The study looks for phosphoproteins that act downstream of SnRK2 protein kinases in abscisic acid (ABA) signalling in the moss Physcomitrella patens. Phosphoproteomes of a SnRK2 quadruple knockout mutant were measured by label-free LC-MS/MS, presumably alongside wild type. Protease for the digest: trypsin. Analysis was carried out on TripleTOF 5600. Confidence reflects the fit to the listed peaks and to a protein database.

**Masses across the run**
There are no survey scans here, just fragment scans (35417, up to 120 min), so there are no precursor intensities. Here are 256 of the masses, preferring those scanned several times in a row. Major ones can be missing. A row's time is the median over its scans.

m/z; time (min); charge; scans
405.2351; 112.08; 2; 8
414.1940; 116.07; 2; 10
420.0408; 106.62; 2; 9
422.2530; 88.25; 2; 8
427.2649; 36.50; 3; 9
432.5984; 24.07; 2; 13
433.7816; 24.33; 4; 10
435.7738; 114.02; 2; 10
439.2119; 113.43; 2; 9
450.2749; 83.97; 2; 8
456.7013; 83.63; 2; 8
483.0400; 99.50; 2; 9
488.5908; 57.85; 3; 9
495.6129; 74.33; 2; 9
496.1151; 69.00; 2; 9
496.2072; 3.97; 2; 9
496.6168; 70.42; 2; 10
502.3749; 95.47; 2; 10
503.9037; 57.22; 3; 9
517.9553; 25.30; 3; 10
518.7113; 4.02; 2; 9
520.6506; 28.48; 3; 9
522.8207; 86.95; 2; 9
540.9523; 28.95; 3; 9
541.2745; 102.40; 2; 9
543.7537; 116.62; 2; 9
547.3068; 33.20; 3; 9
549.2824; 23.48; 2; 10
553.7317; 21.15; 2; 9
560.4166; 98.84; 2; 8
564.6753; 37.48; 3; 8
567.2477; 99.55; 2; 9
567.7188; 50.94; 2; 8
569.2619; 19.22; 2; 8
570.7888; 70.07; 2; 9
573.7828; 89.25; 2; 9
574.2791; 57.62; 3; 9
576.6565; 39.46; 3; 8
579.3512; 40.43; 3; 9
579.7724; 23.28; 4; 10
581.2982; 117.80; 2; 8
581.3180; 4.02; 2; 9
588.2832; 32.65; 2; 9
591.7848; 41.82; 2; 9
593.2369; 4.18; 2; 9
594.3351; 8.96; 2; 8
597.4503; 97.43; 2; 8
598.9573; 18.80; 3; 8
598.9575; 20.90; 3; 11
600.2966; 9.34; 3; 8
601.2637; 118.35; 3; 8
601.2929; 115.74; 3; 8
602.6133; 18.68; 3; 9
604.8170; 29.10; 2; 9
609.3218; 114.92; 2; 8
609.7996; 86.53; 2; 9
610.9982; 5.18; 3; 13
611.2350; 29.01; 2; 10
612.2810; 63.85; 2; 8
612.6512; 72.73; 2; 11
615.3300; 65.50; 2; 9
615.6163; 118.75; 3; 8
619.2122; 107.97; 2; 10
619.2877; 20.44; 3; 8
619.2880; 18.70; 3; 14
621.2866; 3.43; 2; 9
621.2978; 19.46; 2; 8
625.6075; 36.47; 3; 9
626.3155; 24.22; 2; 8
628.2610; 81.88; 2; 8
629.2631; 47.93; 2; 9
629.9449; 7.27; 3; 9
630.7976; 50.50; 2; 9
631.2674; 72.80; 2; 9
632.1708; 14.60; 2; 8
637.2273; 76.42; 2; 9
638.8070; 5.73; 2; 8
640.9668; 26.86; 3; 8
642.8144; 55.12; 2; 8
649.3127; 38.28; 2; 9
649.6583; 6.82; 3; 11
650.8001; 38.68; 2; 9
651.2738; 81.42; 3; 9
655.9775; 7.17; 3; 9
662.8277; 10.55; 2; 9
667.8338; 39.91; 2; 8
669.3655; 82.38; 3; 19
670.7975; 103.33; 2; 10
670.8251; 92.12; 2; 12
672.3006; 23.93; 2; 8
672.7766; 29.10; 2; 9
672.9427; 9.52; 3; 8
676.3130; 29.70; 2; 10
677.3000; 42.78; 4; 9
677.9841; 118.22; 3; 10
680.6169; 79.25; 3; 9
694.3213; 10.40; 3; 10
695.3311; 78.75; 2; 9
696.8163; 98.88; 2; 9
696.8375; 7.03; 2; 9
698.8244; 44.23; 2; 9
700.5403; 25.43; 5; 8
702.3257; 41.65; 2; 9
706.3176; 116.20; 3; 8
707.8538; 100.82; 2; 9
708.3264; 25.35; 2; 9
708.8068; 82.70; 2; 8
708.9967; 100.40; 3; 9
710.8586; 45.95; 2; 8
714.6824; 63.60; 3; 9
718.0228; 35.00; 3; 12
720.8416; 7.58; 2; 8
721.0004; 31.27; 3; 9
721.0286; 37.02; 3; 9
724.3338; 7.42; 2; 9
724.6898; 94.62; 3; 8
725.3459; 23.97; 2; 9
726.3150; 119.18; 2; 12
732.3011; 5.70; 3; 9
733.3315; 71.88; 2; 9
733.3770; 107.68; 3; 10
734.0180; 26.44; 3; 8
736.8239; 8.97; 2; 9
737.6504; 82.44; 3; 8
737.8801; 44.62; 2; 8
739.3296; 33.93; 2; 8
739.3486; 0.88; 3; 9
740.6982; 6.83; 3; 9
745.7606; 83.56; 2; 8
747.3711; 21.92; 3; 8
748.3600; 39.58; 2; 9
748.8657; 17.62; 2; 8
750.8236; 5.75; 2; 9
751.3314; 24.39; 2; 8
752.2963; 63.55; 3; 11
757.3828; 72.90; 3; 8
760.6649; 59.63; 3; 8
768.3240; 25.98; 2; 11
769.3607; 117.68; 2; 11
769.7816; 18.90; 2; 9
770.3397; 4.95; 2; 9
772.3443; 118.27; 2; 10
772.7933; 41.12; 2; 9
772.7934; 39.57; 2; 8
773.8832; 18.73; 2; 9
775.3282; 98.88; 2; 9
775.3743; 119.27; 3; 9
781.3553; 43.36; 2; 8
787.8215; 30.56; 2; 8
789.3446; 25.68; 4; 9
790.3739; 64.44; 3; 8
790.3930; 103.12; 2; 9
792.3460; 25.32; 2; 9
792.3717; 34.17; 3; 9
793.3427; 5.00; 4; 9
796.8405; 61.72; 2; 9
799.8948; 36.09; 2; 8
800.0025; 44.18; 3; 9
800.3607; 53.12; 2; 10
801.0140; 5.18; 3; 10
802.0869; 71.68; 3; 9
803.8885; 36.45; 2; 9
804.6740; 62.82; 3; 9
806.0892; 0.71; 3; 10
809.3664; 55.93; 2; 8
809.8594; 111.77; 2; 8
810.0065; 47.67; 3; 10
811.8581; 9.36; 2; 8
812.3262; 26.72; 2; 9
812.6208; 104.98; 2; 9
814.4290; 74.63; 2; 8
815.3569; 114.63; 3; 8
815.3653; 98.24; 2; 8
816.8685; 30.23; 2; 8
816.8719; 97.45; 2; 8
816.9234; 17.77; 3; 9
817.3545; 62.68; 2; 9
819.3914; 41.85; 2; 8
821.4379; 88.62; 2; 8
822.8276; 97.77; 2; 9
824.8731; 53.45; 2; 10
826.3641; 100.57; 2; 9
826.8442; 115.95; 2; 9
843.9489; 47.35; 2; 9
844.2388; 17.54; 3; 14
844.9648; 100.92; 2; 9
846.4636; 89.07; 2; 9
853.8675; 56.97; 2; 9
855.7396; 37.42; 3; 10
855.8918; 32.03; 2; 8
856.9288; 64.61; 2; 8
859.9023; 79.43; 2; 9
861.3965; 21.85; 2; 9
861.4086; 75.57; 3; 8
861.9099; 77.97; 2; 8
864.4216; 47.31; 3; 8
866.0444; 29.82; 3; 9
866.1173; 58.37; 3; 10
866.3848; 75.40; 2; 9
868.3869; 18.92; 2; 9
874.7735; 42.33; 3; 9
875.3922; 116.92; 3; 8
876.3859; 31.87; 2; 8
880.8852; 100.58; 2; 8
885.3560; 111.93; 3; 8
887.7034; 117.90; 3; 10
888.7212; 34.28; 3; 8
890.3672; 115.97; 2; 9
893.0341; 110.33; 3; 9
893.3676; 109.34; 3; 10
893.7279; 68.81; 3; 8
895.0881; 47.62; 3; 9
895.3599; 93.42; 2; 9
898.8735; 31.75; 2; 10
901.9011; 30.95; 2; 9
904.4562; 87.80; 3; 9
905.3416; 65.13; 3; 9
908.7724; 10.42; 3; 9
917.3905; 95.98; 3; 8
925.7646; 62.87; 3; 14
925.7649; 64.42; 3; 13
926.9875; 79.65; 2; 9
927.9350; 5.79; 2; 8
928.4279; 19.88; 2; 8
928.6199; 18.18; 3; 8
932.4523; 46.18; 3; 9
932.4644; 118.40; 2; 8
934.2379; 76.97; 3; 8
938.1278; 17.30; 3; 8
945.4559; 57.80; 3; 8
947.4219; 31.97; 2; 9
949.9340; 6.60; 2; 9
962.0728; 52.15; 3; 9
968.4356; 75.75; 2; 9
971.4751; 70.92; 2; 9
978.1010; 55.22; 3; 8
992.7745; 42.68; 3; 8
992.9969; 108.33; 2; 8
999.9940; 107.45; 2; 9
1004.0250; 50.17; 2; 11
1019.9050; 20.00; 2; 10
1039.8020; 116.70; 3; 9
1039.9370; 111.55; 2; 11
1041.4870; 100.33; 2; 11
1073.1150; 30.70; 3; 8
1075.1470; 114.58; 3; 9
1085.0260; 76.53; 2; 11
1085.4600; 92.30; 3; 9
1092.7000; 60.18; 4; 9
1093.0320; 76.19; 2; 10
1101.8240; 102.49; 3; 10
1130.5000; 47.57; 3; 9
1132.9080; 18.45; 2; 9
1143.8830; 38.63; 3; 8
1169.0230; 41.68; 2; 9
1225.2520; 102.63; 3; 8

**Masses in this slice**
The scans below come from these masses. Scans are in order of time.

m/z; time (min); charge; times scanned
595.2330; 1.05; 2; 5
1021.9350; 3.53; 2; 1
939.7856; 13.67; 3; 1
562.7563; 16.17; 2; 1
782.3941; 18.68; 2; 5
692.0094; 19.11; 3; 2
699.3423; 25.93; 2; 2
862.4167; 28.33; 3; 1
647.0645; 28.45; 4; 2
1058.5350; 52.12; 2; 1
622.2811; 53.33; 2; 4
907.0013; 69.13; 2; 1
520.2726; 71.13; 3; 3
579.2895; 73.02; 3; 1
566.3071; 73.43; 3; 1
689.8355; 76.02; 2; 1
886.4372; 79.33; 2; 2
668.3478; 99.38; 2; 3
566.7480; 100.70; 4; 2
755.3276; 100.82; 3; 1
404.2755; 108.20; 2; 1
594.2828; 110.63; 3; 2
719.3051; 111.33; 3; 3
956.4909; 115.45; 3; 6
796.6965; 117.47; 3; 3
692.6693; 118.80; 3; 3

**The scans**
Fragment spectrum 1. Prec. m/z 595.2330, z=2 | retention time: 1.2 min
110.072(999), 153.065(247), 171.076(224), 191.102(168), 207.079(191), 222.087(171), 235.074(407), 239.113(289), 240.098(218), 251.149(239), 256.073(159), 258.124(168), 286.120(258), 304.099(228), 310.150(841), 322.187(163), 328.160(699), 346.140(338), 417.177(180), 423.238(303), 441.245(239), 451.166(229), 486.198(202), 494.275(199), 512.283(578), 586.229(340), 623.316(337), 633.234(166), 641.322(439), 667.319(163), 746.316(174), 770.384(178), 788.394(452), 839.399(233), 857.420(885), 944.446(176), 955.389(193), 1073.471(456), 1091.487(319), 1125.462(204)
Candidate: M[Oxidation]SSFT[Phospho]LS[Phospho]LK - probable, 90% / M[Oxidation]SS[Phospho]FTLS[Phospho]LK - unlikely, 10%
Annotated peaks under the best match: 857.420 y7-H3PO4; 235.074 b2; 586.229 prec-H2O++; 623.316 y5-H3PO4; 451.166 b4-H2O; 304.099 b3-H2O; 171.076 b2-CH4SO; 955.389 y7; 207.079 a2; 770.384 y6-H3PO4; 944.446 y8-H3PO4

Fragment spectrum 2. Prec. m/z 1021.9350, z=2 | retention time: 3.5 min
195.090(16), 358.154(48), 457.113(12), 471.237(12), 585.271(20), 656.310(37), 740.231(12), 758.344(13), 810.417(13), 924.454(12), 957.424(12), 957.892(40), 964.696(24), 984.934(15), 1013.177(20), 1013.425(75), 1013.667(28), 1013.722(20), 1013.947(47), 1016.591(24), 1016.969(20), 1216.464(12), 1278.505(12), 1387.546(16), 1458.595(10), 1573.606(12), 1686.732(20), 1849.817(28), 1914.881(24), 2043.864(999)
Candidate: GHYLNATAGTC[Glutathione]EEMIK - unlikely, 20% / GHYLNATAGTC[Glutathione]EEMLK - unlikely, 20% / another sequence or form - possible, 60%
Annotated peaks under the best match: 1013.425 prec-NH3++; 358.154 b3; 656.310 b6; 585.271 b5; 195.090 b2; 1387.546 y10; 471.237 b4; 1458.595 y11

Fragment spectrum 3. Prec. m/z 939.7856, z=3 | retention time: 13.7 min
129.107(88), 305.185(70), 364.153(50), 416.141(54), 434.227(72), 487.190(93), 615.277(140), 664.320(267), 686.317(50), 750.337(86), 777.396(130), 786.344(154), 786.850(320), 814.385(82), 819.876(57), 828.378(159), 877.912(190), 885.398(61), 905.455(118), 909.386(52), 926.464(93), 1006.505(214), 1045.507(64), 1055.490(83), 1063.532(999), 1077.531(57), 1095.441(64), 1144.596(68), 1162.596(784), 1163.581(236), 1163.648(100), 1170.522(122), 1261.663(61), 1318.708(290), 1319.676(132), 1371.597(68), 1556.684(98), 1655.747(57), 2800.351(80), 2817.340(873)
Candidate: NADDAKPTLEDSNQGVVGTQITEESAK - confident, 99%
Annotated peaks: 1063.532 y10; 2817.340 prec; 1162.596 y11; 1318.708 y13; 664.320 y6; 1006.505 y9; 877.912 b17++; 828.378 b16++; 615.277 b6; 777.396 y7; 1170.522 b11; 905.455 y8; 1556.684 b15; 926.464 b9; 750.337 b14++; 1055.490 b10; 434.227 y4; 305.185 y3; 1144.596 y11-H2O; 1371.597 b13; 1045.507 y10-H2O; 1261.663 y12; 1655.747 b16; 819.876 b16-NH3++; 1077.531 b21++; 416.141 b4; 686.317 b13++

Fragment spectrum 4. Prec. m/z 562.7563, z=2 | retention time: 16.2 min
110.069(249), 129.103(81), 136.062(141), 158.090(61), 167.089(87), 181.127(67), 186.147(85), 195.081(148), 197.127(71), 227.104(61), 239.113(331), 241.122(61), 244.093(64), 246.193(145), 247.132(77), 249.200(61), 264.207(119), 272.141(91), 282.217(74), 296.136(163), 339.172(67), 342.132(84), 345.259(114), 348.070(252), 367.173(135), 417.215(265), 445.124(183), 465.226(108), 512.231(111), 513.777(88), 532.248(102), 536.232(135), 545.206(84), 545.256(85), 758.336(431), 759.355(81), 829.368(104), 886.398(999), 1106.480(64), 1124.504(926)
Candidate: THGAPEDQNR - confident, 99%
Annotated peaks: 886.398 y8; 1124.504 prec; 758.336 y6; 239.113 b2; 417.215 y3; 110.069 H immonium; 296.136 b3; 367.173 b4; 512.231 y9++; 829.368 y7; 532.248 y4; 272.141 y2-NH3; 244.093 internal-DQ; 158.090 y1-NH3; 227.104 internal-PE

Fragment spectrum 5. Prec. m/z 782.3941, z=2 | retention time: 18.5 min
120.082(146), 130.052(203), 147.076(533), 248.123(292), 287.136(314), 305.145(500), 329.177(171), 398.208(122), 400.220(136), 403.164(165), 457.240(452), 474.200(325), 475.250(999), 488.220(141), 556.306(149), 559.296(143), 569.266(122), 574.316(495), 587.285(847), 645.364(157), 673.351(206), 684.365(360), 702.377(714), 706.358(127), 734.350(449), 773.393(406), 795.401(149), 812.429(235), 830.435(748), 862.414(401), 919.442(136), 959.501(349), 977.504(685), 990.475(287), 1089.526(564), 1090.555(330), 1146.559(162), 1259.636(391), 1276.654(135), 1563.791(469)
Candidate: GMVDALFQGAVGLGTQ - confident, 99%
Annotated peaks: 475.250 y5; 587.285 b6; 830.435 y9; 702.377 y8; 977.504 y10; 1089.526 b11; 147.076 y1; 305.145 y3; 574.316 y6; 1563.791 prec; 457.240 y5-H2O; 734.350 b7; 773.393 prec-H2O++; 862.414 b8; 1259.636 b13; 684.365 y8-H2O; 959.501 y10-H2O; 474.200 b5; 287.136 y3-H2O; 248.123 y2; 990.475 b10; 812.429 y9-H2O; 130.052 y1-NH3; 403.164 b4; 1146.559 b12; 645.364 y7; 556.306 y6-H2O; 120.082 F immonium; 400.220 y4-H2O; 919.442 b9; 1276.654 y13; 706.358 a7; 569.266 b6-H2O

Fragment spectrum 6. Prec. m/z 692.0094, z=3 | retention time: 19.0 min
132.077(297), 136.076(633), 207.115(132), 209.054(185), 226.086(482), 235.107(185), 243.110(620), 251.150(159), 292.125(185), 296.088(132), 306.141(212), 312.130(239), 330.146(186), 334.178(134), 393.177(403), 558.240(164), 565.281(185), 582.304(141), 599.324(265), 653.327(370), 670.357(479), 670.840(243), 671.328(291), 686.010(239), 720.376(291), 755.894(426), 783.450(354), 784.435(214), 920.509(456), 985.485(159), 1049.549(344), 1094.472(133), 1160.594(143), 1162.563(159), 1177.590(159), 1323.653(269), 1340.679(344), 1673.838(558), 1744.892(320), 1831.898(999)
Candidate: NQSAYAVYQEHLANRPVN - confident, 99%
Annotated peaks: 1831.898 y16; 136.076 Y immonium; 243.110 b2; 1673.838 y14; 226.086 b2-NH3; 670.357 y6; 920.509 y8; 755.894 y13++; 393.177 internal-SAYA; 653.327 y6-NH3; 783.450 y7; 1049.549 y9; 1340.679 y11; 1744.892 y15; 720.376 y12++; 1323.653 y11-NH3; 599.324 y5; 670.840 y11++; 312.130 b3-H2O; 686.010 prec-H2O+++; 330.146 b3; 235.107 internal-AY; 251.150 internal-HL; 1177.590 y10; 1160.594 y10-NH3; 582.304 y5-NH3; 334.178 internal-YAV; 207.115 internal-AY-CO

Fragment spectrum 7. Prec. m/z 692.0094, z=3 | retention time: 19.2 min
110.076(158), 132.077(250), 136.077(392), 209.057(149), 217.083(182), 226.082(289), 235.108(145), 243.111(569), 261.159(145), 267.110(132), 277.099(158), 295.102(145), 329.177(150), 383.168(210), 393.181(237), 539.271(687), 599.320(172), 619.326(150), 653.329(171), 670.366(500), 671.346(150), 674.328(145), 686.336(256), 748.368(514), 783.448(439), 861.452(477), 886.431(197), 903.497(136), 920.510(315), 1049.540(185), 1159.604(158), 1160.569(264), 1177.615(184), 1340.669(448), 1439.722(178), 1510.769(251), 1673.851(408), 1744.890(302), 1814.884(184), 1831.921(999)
The same precursor as scan 6 and at about the same time. Recurring here: scan 6's y7, y8, y9, y10, y11, y14, y15 and y16.
Candidate: NQSAYAVYQEHLANRPVN - confident, 99%
Annotated peaks: 1831.921 y16; 243.111 b2; 670.366 y6; 1340.669 y11; 783.448 y7; 1673.851 y14; 136.077 Y immonium; 920.510 y8; 1744.890 y15; 226.082 b2-NH3; 1160.569 y10-NH3; 686.336 prec-NH3+++; 1510.769 y13; 393.181 internal-SAYA; 383.168 b4-H2O; 1049.540 y9; 1177.615 y10; 1814.884 y16-NH3; 1439.722 y12; 599.320 y5; 653.329 y6-NH3; 1159.604 y10-H2O; 329.177 y3; 235.108 internal-AY; 903.497 y8-NH3; 267.110 internal-EH

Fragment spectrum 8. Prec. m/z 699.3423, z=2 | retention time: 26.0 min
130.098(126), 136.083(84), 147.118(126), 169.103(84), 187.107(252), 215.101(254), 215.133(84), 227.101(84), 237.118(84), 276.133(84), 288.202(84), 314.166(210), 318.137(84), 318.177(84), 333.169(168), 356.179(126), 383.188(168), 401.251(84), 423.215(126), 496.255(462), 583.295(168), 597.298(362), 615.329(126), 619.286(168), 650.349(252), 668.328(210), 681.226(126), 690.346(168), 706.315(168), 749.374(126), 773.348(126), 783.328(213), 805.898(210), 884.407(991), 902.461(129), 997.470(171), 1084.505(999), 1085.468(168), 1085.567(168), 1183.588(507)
Candidate: DVVSLTDATYADK - confident, 99%
Annotated peaks: 1084.505 y10; 884.407 y8; 1183.588 y11; 597.298 y5; 215.101 b2; 187.107 a2; 668.328 y6; 314.166 b3; 997.470 y9; 583.295 y11-H2O++; 383.188 b4-H2O; 690.346 prec-H2O++; 902.461 b9; 615.329 b6

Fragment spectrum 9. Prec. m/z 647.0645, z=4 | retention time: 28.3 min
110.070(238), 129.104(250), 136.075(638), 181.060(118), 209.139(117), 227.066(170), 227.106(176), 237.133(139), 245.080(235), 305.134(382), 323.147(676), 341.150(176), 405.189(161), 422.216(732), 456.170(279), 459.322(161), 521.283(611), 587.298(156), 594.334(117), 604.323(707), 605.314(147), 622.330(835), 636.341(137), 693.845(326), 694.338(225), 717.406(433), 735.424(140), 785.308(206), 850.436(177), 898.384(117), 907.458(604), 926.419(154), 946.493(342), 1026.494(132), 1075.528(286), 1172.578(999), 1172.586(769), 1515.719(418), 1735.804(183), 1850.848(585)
Candidate: NAHVVTIDGYEDVPENDEEALKK - confident, 99%
Annotated peaks: 1172.578 y10; 622.330 b6; 422.216 b4; 604.323 b6-H2O; 323.147 b3; 136.075 Y immonium; 521.283 b5; 907.458 b9; 1850.848 y16; 717.406 y6; 1515.719 y13; 305.134 b3-H2O; 946.493 y8; 693.845 y12++; 1075.528 y9; 456.170 internal-PEND; 110.070 H immonium; 1735.804 y15; 850.436 b8; 405.189 b4-NH3; 459.322 y4; 926.419 b17-NH3++; 605.314 b6-NH3; 735.424 b7; 237.133 internal-HV; 209.139 internal-HV-CO; 594.334 a6

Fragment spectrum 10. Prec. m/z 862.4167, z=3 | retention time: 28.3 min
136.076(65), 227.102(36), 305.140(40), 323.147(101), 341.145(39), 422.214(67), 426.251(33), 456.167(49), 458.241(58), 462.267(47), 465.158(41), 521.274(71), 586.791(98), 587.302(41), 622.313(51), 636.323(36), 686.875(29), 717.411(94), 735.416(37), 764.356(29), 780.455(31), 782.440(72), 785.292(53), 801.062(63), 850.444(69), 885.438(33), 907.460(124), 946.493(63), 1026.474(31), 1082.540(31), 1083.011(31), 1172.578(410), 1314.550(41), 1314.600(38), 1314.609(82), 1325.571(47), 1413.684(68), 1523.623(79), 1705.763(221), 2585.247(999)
Same neutral mass as scan 9, at another charge and at about the same time. Shared peaks include scan 9's b4, b5, b7, b8, b9, y6, y8 and y10.
Candidate: NAHVVTIDGYEDVPENDEEALKK - probable, 90%
Annotated peaks: 2585.247 prec; 1172.578 y10; 907.460 b9; 323.147 b3; 586.791 y10++; 717.411 y6; 521.274 b5; 850.444 b8; 1413.684 b13; 422.214 b4; 136.076 Y immonium; 946.493 y8; 465.158 internal-DGYE; 305.140 b3-H2O; 341.145 internal-PEN; 1314.600 b12; 735.416 b7; 636.323 y11++; 1082.540 y19++

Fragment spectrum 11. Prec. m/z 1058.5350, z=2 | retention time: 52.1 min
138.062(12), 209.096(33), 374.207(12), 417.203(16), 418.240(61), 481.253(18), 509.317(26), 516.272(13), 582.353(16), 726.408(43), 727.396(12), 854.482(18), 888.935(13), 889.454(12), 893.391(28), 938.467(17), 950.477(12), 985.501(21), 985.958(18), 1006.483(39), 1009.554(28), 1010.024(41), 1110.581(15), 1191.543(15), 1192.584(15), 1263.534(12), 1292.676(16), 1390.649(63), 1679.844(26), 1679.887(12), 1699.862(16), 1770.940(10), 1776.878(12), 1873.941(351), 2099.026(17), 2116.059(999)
Candidate: ARPSS[Phospho]ASGVLGQAQPLVAQAQ - unlikely, 35% / ARPS[Phospho]SASGVLGQAQPLVAQAQ - unlikely, 30% / ARPSSAS[Phospho]GVLGQAQPLVAQAQ - unlikely, 25%
Annotated peaks under the best match: 2116.059 prec; 1390.649 b14; 726.408 y7; 1006.483 b10; 893.391 b9; 1009.554 prec-H3PO4++; 985.501 b20++; 854.482 y8; 481.253 b5-H3PO4; 1292.676 b14-H3PO4; 417.203 y4; 1699.862 b17; 1110.581 y11; 1191.543 b12; 516.272 y5

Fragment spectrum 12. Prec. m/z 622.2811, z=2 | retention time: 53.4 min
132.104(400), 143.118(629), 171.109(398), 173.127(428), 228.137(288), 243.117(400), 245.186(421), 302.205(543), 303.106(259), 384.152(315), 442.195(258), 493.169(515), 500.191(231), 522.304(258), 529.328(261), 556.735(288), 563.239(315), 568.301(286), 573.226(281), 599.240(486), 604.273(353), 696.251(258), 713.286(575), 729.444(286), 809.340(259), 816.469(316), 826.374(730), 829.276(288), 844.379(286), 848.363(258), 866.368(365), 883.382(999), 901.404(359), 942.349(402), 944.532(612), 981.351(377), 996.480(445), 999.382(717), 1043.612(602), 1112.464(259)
Candidate: GTSSS[Phospho]SQNIGLL - unlikely, 20% / GTSS[Phospho]SSQNIGLL - unlikely, 20% / GTSSSS[Phospho]QNIGLL - unlikely, 20% / GTS[Phospho]SSSQNIGLL - unlikely, 10% / another sequence or form - unlikely, 30%
Annotated peaks under the best match: 999.382 b10; 302.205 y3; 245.186 y2; 942.349 b9; 132.104 y1; 981.351 b10-H2O; 901.404 b10-H3PO4; 829.276 b8; 844.379 b9-H3PO4; 529.328 y5; 1112.464 b11

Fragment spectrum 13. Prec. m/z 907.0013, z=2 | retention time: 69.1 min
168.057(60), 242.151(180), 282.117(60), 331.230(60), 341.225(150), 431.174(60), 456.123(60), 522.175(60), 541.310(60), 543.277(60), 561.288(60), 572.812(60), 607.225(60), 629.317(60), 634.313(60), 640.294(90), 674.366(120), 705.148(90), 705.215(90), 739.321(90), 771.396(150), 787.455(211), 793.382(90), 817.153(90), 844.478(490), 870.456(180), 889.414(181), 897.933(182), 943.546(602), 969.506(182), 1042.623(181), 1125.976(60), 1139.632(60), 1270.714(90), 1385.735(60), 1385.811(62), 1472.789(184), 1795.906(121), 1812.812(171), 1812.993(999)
Candidate: GALVSDDLVVGIIDDALK - confident, 99%
Annotated peaks: 1812.993 prec; 943.546 y9; 844.478 y8; 787.455 y7; 1472.789 y14; 969.506 b10; 1042.623 y10; 242.151 b3; 870.456 b9; 341.225 b4; 771.396 b8; 674.366 y6; 640.294 b7-H2O; 1270.714 y12; 1385.735 y13; 331.230 y3; 431.174 internal-SDDL; 543.277 b6; 561.288 y5; 1139.632 b12

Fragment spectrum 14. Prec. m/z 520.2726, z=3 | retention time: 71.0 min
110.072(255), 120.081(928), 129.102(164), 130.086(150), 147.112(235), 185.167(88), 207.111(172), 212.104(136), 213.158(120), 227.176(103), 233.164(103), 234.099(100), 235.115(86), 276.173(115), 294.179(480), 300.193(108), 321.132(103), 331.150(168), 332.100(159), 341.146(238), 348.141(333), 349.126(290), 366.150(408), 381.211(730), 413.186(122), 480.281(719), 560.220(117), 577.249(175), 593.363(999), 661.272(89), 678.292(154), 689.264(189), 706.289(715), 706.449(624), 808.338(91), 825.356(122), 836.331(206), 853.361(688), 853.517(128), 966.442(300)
Candidate: NNHPNEFLLVSFK - confident, 99%
Annotated peaks: 593.363 y5; 120.081 F immonium; 381.211 y3; 480.281 y4; 706.289 b6; 853.361 b7; 706.449 y6; 294.179 y2; 366.150 b3; 348.141 b3-H2O; 966.442 b8; 349.126 b3-NH3; 110.072 H immonium; 341.146 internal-PNE; 147.112 y1; 836.331 b7-NH3; 689.264 b6-NH3; 577.249 b5; 129.102 y1-H2O; 678.292 a6; 130.086 y1-NH3; 212.104 internal-PN; 853.517 y7; 213.158 internal-LV; 560.220 b5-NH3; 276.173 y2-H2O; 300.193 internal-LVS; 227.176 internal-LL

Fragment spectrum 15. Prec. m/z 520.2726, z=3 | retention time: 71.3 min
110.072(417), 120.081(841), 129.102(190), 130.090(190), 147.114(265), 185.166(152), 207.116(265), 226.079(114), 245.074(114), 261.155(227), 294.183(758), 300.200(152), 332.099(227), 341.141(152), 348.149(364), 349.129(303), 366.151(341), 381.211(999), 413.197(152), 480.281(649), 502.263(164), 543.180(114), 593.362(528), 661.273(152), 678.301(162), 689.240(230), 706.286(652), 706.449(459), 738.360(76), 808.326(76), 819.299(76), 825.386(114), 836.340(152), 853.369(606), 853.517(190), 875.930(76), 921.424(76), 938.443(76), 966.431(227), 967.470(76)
The same precursor as scan 14 and at about the same time. Recurring here: that scan's b8, y1, y2, y3, y4, y5, y6 and y7.
Candidate: NNHPNEFLLVSFK - confident, 99%
Annotated peaks: 381.211 y3; 120.081 F immonium; 294.183 y2; 706.286 b6; 480.281 y4; 853.369 b7; 593.362 y5; 706.449 y6; 110.072 H immonium; 366.151 b3; 349.129 b3-NH3; 147.114 y1; 966.431 b8; 129.102 y1-H2O; 853.517 y7; 836.340 b7-NH3; 938.443 a8

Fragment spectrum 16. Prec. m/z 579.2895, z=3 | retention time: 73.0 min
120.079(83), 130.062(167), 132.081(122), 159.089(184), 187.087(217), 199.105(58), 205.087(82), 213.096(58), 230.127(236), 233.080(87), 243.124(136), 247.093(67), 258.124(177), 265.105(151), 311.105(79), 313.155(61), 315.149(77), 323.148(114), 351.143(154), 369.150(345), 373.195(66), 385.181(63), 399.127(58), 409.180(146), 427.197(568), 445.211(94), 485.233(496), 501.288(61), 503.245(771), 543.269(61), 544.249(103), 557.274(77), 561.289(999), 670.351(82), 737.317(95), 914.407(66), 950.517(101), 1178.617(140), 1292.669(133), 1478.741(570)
Candidate: AWWNDISSRPTFQK - possible, 60% / another sequence or form - possible, 40%
Annotated peaks: 1478.741 y12; 230.127 a2; 159.089 W immonium; 258.124 b2; 1178.617 y10; 1292.669 y11; 120.079 F immonium

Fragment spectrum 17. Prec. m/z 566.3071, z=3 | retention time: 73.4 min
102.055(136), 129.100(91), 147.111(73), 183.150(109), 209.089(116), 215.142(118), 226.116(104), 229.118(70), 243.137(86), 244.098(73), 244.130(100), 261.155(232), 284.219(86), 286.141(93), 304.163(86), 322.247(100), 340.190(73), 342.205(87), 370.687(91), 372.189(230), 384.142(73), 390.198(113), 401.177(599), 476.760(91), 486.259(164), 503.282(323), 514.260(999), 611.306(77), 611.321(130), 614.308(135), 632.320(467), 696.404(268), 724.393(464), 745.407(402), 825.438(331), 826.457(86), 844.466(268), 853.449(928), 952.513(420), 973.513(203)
Candidate: ERDIPIEVLELENK - confident, 98%
Annotated peaks: 514.260 b4; 853.449 b7; 401.177 b3; 632.320 y5; 724.393 b6; 952.513 b8; 745.407 y6; 503.282 y4; 844.466 y7; 696.404 a6; 261.155 y2; 372.189 y3-H2O; 973.513 y8; 486.259 y4-NH3; 102.055 a1; 614.308 y5-H2O; 611.321 b5; 390.198 y3; 244.130 y2-NH3; 476.760 b8++; 243.137 y4-H2O++; 826.457 y7-H2O; 147.111 y1; 229.118 internal-DI

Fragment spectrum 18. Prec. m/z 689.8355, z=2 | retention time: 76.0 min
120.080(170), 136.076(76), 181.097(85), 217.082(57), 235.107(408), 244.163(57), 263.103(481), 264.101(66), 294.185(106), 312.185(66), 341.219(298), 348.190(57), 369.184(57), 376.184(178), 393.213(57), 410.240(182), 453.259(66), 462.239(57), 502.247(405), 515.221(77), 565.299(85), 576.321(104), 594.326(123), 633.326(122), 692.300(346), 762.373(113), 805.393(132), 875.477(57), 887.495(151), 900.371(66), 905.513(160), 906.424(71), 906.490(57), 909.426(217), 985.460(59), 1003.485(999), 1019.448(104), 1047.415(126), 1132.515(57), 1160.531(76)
Candidate: DFIPTLPSS[Phospho]PPK - probable, 90% / DFIPTLPS[Phospho]SPPK - unlikely, 10%
Annotated peaks under the best match: 1003.485 y9; 263.103 b2; 235.107 a2; 502.247 y9++; 692.300 y6; 341.219 y3; 410.240 y4-H3PO4; 376.184 b3; 120.080 F immonium; 905.513 y9-H3PO4; 805.393 y7; 594.326 y6-H3PO4; 906.424 y8; 453.259 y9-H3PO4++; 985.460 y9-H2O; 348.190 a3; 244.163 y2

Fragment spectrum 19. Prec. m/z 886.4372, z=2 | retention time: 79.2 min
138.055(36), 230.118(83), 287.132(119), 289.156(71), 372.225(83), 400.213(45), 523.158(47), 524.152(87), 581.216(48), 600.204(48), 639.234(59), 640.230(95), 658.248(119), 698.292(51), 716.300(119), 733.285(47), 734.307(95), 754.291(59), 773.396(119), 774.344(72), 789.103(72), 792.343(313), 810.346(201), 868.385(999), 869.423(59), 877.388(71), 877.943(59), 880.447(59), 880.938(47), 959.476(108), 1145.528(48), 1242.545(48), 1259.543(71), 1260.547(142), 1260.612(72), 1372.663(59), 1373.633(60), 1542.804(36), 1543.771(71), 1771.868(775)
Candidate: TQGLINGEWANALDNR - probable, 90%
Annotated peaks: 1771.868 prec; 287.132 b3; 773.396 y7; 959.476 y8; 230.118 b2; 372.225 a4; 289.156 y2; 877.943 prec-NH3++; 1372.663 y12; 1145.528 y10; 1242.545 y11-NH3; 400.213 b4

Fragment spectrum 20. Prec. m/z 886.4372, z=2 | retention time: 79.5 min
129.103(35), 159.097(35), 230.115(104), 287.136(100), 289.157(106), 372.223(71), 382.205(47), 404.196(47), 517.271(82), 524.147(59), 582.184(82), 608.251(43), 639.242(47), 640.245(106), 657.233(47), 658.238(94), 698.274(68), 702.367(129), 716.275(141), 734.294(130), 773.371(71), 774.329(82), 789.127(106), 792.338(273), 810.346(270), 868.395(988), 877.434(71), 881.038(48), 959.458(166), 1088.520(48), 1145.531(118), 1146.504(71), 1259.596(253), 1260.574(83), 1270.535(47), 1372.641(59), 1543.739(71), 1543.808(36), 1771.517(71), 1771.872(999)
Same precursor as scan 19 and at about the same time. Recurring here: that scan's b2, b3, y2, y8, y10 and y12.
Candidate: TQGLINGEWANALDNR - confident, 99%
Annotated peaks: 1771.872 prec; 1259.596 y11; 959.458 y8; 1145.531 y10; 289.157 y2; 230.115 b2; 287.136 b3; 517.271 y4; 877.434 prec-H2O++; 1372.641 y12; 1088.520 y9; 382.205 b4-H2O; 404.196 y3

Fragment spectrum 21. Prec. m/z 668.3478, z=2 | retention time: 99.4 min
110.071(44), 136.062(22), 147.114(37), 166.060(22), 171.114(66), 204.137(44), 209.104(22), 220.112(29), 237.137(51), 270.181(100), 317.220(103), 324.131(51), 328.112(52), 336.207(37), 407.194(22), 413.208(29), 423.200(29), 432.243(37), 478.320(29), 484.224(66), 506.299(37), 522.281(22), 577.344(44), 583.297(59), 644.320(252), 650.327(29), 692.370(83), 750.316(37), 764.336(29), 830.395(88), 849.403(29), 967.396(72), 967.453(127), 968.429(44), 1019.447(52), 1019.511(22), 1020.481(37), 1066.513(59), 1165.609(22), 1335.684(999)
Candidate: AVVVHADPDDLGK - confident, 99%
Annotated peaks: 1335.684 prec; 644.320 y6; 967.453 y9; 317.220 y3; 270.181 b3; 830.395 y8; 692.370 b7; 171.114 b2; 484.224 y9++; 583.297 y11++; 1066.513 y10; 328.112 internal-DPD; 237.137 internal-VH; 324.131 internal-HAD; 110.071 H immonium; 204.137 y2; 577.344 b6; 147.114 y1; 432.243 y4; 506.299 b5; 423.200 internal-VHAD; 209.104 internal-HA

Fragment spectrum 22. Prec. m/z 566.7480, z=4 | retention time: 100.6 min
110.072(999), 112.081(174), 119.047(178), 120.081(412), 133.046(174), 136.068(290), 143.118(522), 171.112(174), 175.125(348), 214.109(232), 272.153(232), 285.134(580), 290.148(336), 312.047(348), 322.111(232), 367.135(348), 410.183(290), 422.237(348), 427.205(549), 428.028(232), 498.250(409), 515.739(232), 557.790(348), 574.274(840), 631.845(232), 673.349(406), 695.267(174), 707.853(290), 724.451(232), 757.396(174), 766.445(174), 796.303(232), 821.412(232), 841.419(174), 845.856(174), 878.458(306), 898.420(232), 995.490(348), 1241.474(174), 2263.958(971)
Candidate: DNHQEAC[Carbamidomethyl]NYHPGPAVFHDR - probable, 90%
Annotated peaks: 110.072 H immonium; 2263.958 prec; 574.274 y4; 285.134 internal-FH; 427.205 y3; 143.118 internal-AV-CO; 120.081 F immonium; 498.250 y9++; 673.349 y5; 367.135 b3; 422.237 internal-PGPAV; 557.790 y10-H2O++; 995.490 y9; 290.148 y2; 410.183 y3-NH3; 214.109 y3++; 171.112 internal-AV; 695.267 b6; 841.419 y7; 845.856 b15++

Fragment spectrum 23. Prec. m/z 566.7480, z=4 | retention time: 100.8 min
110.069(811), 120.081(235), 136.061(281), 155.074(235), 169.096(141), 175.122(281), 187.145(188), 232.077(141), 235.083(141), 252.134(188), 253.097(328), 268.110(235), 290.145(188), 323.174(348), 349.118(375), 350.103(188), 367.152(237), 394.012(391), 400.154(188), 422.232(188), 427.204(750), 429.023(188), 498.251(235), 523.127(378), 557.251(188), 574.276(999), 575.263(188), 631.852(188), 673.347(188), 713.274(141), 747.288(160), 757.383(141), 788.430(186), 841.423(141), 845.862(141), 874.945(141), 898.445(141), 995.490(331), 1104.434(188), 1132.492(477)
Same precursor as scan 22 and at about the same time. Shared peaks include that scan's b15++, y2, y3, y4, y5, y7, y9 and y9++.
Candidate: DNHQEAC[Carbamidomethyl]NYHPGPAVFHDR - probable, 90%
Annotated peaks: 574.276 y4; 110.069 H immonium; 427.204 y3; 1132.492 prec++; 995.490 y9; 175.122 y1; 498.251 y9++; 120.081 F immonium; 252.134 internal-PGP; 290.145 y2; 350.103 b3-NH3; 557.251 y4-NH3; 673.347 y5; 169.096 internal-PA; 841.423 y7; 845.862 b15++; 898.445 y8

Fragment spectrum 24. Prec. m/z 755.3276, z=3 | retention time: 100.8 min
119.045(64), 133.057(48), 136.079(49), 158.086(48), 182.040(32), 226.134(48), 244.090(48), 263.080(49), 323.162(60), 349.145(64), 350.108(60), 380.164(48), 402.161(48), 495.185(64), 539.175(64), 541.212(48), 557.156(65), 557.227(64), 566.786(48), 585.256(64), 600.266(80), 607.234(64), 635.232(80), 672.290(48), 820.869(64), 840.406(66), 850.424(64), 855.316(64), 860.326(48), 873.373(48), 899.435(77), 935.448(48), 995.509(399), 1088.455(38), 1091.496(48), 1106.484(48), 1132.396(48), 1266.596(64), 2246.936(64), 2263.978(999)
Candidate: DNHQEAC[Carbamidomethyl]NYHPGPAVFHDR - probable, 90%
Annotated peaks: 995.509 y9; 635.232 b10++; 495.185 b4; 820.869 y14++; 855.316 b7; 350.108 b3-NH3; 136.079 Y immonium; 380.164 internal-NHQ; 566.786 y10++; 1132.396 b9

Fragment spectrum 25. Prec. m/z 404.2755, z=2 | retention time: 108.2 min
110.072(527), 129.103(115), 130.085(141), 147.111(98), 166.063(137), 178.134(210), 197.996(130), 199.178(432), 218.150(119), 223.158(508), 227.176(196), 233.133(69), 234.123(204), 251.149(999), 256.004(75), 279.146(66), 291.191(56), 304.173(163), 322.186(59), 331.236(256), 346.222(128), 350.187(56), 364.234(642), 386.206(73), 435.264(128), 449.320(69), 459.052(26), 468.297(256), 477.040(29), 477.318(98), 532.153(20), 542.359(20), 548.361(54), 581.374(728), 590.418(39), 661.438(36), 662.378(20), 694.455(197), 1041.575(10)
Candidate: LIIHIAK - confident, 99%
Annotated peaks: 251.149 internal-IH; 581.374 y5; 364.234 internal-IIH; 110.072 H immonium; 199.178 a2; 468.297 y4; 331.236 y3; 694.455 y6; 227.176 b2; 130.085 y1-NH3; 218.150 y2; 129.103 y1-H2O; 147.111 y1; 477.318 b4; 449.320 a4; 322.186 internal-HIA; 291.191 y5++; 661.438 b6

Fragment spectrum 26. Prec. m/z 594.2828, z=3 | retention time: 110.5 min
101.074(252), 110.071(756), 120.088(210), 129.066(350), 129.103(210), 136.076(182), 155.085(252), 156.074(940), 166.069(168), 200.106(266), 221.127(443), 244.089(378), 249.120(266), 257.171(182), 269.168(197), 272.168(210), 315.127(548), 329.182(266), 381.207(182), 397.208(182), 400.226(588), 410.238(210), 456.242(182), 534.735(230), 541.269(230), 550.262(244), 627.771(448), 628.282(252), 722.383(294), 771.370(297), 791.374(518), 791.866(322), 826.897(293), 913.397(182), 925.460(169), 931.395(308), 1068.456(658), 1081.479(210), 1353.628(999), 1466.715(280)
Candidate: AGADIVSVHC[Carbamidomethyl]ENASTIH - confident, 99%
Annotated peaks: 1353.628 y12; 156.074 y1; 110.071 H immonium; 1068.456 y9; 315.127 b4; 791.374 y14++; 627.771 y11++; 129.066 b2; 931.395 y8; 771.370 y7; 826.897 y15++; 1466.715 y13; 200.106 b3; 534.735 y9++; 913.397 y8-H2O

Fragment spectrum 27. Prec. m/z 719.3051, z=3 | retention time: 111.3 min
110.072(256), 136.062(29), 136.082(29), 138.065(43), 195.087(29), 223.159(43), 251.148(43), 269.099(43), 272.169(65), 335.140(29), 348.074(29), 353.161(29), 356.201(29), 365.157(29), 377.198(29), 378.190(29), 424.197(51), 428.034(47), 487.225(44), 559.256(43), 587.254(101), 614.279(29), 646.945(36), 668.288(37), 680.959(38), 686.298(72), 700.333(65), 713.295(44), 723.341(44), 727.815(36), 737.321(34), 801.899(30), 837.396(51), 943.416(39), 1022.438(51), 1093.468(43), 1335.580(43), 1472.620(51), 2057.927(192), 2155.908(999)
Candidate: HGGTAYIHQDGS[Phospho]EHVMHLS - confident, 99%
Annotated peaks: 110.072 H immonium; 587.254 b6; 700.333 b7; 424.197 b5; 837.396 b8; 1472.620 b14-H3PO4; 487.225 y4; 713.295 prec-H2O+++; 559.256 a6; 1093.468 y10-H3PO4; 1335.580 b13-H3PO4; 668.288 b13-H3PO4++; 195.087 b2; 335.140 b4-H2O; 353.161 b4

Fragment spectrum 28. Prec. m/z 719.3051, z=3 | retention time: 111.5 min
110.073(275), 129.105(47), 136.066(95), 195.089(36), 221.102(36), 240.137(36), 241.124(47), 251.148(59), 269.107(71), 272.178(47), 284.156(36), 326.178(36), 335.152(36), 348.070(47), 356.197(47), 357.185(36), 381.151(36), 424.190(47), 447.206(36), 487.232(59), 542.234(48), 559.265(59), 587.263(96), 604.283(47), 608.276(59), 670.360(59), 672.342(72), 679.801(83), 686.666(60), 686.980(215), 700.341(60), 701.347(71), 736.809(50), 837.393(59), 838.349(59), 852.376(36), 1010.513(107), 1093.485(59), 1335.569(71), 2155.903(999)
Same precursor as scan 27 and at about the same time. The peaks in common include that scan's b2, b5, b6, b7, b8 and y4.
Candidate: HGGTAYIHQDGS[Phospho]EHVMHLS - confident, 99%
Annotated peaks: 2155.903 prec; 110.073 H immonium; 587.263 b6; 679.801 y12-H3PO4++; 672.342 a7; 1335.569 b13-H3PO4; 700.341 b7; 487.232 y4; 559.265 a6; 837.393 b8; 1093.485 y10-H3PO4; 736.809 b14-H3PO4++; 356.197 y3; 424.190 b5; 195.089 b2; 335.152 b4-H2O; 381.151 internal-HQD

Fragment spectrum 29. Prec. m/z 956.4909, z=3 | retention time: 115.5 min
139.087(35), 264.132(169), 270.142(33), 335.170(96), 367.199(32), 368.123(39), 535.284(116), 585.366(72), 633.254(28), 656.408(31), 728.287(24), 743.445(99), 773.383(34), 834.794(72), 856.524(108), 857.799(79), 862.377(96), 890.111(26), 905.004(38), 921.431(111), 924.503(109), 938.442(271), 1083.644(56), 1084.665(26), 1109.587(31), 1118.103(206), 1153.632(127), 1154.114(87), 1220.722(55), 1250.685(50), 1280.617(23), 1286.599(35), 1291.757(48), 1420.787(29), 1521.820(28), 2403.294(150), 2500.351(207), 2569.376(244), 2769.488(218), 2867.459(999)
Candidate: S[Phospho]LSPPAPDTLSSITEAHQVISAPSLIR - possible, 50% / SLS[Phospho]PPAPDTLSSITEAHQVISAPSLIR - possible, 45%
Annotated peaks under the best match: 2867.459 prec; 2569.376 y25-H2O; 2500.351 y24; 1118.103 y21++; 2403.294 y23; 1153.632 y22++; 535.284 b6-H3PO4; 856.524 y8; 743.445 y7; 585.366 y5; 1083.644 y10; 1220.722 y11; 1250.685 y24++; 1291.757 y12; 368.123 b3; 905.004 y17++; 270.142 b3-H3PO4; 367.199 b4-H3PO4; 656.408 y6; 1109.587 y21-NH3++; 1420.787 y13; 1521.820 y14; 633.254 b6

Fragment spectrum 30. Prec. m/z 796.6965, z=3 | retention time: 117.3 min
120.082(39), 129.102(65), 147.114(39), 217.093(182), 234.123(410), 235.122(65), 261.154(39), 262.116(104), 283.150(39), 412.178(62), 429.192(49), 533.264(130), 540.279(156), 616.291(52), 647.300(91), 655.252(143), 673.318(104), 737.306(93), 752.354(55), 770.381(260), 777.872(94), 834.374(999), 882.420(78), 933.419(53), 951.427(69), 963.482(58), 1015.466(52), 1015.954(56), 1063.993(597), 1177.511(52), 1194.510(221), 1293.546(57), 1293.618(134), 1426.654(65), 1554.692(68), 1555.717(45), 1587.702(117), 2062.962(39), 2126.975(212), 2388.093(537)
Candidate: NFPGAGEKPPTDEDVPGM[Oxidation]SGGAGGK - probable, 90%
Annotated peaks: 834.374 y10; 1063.993 y23++; 234.123 a2; 770.381 y10-CH4SO; 2126.975 y23; 540.279 internal-PGAGEK; 655.252 internal-PPTDED; 533.264 y7; 1587.702 y17; 262.116 b2; 777.872 b15++; 737.306 y16-NH3++; 951.427 y20++; 1554.692 b15; 129.102 y1-H2O; 412.178 internal-PGAGE; 1177.511 y13; 1015.466 y22++; 2062.962 y23-CH4SO; 120.082 F immonium; 147.114 y1; 261.154 y3

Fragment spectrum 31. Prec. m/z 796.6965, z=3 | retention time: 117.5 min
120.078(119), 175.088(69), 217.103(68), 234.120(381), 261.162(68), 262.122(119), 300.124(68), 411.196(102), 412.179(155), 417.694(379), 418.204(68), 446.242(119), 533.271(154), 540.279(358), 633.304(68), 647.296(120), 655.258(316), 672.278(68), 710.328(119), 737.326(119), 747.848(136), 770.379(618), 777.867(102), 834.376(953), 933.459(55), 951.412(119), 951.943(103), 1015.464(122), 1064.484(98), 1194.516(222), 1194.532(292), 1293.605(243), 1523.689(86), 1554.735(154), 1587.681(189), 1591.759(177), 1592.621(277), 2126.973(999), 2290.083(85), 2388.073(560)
The same precursor as scan 30 and at about the same time. Shared peaks include that scan's b2, b15++, y3, y7, y10, y17, y22++ and y23.
Candidate: NFPGAGEKPPTDEDVPGM[Oxidation]SGGAGGK - probable, 90%
Annotated peaks: 2126.973 y23; 834.376 y10; 770.379 y10-CH4SO; 234.120 a2; 417.694 y10++; 540.279 internal-PGAGEK; 655.258 internal-PPTDED; 1194.532 b12-NH3; 1587.681 y17; 533.271 y7; 1554.735 b15; 1015.464 y22++; 120.078 F immonium; 262.122 b2; 446.242 y6; 737.326 y9; 777.867 b15++; 1064.484 b22++; 261.162 y3; 933.459 y11

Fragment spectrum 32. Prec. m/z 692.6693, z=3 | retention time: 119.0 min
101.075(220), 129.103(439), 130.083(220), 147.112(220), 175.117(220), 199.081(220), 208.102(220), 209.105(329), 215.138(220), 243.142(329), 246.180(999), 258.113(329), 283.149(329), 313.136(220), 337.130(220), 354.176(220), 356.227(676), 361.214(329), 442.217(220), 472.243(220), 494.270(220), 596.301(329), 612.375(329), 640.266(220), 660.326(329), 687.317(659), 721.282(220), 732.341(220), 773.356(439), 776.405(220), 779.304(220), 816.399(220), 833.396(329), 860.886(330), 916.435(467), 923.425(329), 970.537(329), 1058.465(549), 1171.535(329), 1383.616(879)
Candidate: NKLEQC[Carbamidomethyl]VADGKLDDEDVK - confident, 99%
Annotated peaks: 246.180 y2; 356.227 b3; 129.103 y1-H2O; 773.356 b6; 860.886 y15++; 243.142 b2; 361.214 y3; 596.301 b5-NH3; 833.396 y7; 147.112 y1; 472.243 b8++; 732.341 y13++

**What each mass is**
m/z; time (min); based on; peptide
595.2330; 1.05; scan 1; M[Oxidation]SSFT[Phospho]LS[Phospho]LK (site uncertain)
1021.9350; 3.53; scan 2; GHYLNATAGTC[Glutathione]EEMIK (only a guess)
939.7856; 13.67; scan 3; NADDAKPTLEDSNQGVVGTQITEESAK
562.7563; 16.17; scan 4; THGAPEDQNR
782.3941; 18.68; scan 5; GMVDALFQGAVGLGTQ
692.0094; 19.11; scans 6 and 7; NQSAYAVYQEHLANRPVN
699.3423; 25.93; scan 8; DVVSLTDATYADK
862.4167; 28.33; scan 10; NAHVVTIDGYEDVPENDEEALKK
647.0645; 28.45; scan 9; NAHVVTIDGYEDVPENDEEALKK
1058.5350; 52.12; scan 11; ARPSS[Phospho]ASGVLGQAQPLVAQAQ (site uncertain)
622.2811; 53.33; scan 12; GTSSS[Phospho]SQNIGLL (only a guess)
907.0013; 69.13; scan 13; GALVSDDLVVGIIDDALK
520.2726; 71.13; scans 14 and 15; NNHPNEFLLVSFK
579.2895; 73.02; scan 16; AWWNDISSRPTFQK (uncertain)
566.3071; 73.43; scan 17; ERDIPIEVLELENK
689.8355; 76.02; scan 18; DFIPTLPSS[Phospho]PPK (site uncertain)
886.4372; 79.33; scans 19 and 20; TQGLINGEWANALDNR
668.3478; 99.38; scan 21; AVVVHADPDDLGK
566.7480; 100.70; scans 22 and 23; DNHQEAC[Carbamidomethyl]NYHPGPAVFHDR
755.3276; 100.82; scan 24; DNHQEAC[Carbamidomethyl]NYHPGPAVFHDR
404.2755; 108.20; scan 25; LIIHIAK
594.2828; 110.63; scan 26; AGADIVSVHC[Carbamidomethyl]ENASTIH
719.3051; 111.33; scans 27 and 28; HGGTAYIHQDGS[Phospho]EHVMHLS
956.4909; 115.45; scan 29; S[Phospho]LSPPAPDTLSSITEAHQVISAPSLIR (site uncertain)
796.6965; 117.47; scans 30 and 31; NFPGAGEKPPTDEDVPGM[Oxidation]SGGAGGK
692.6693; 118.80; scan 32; NKLEQC[Carbamidomethyl]VADGKLDDEDVK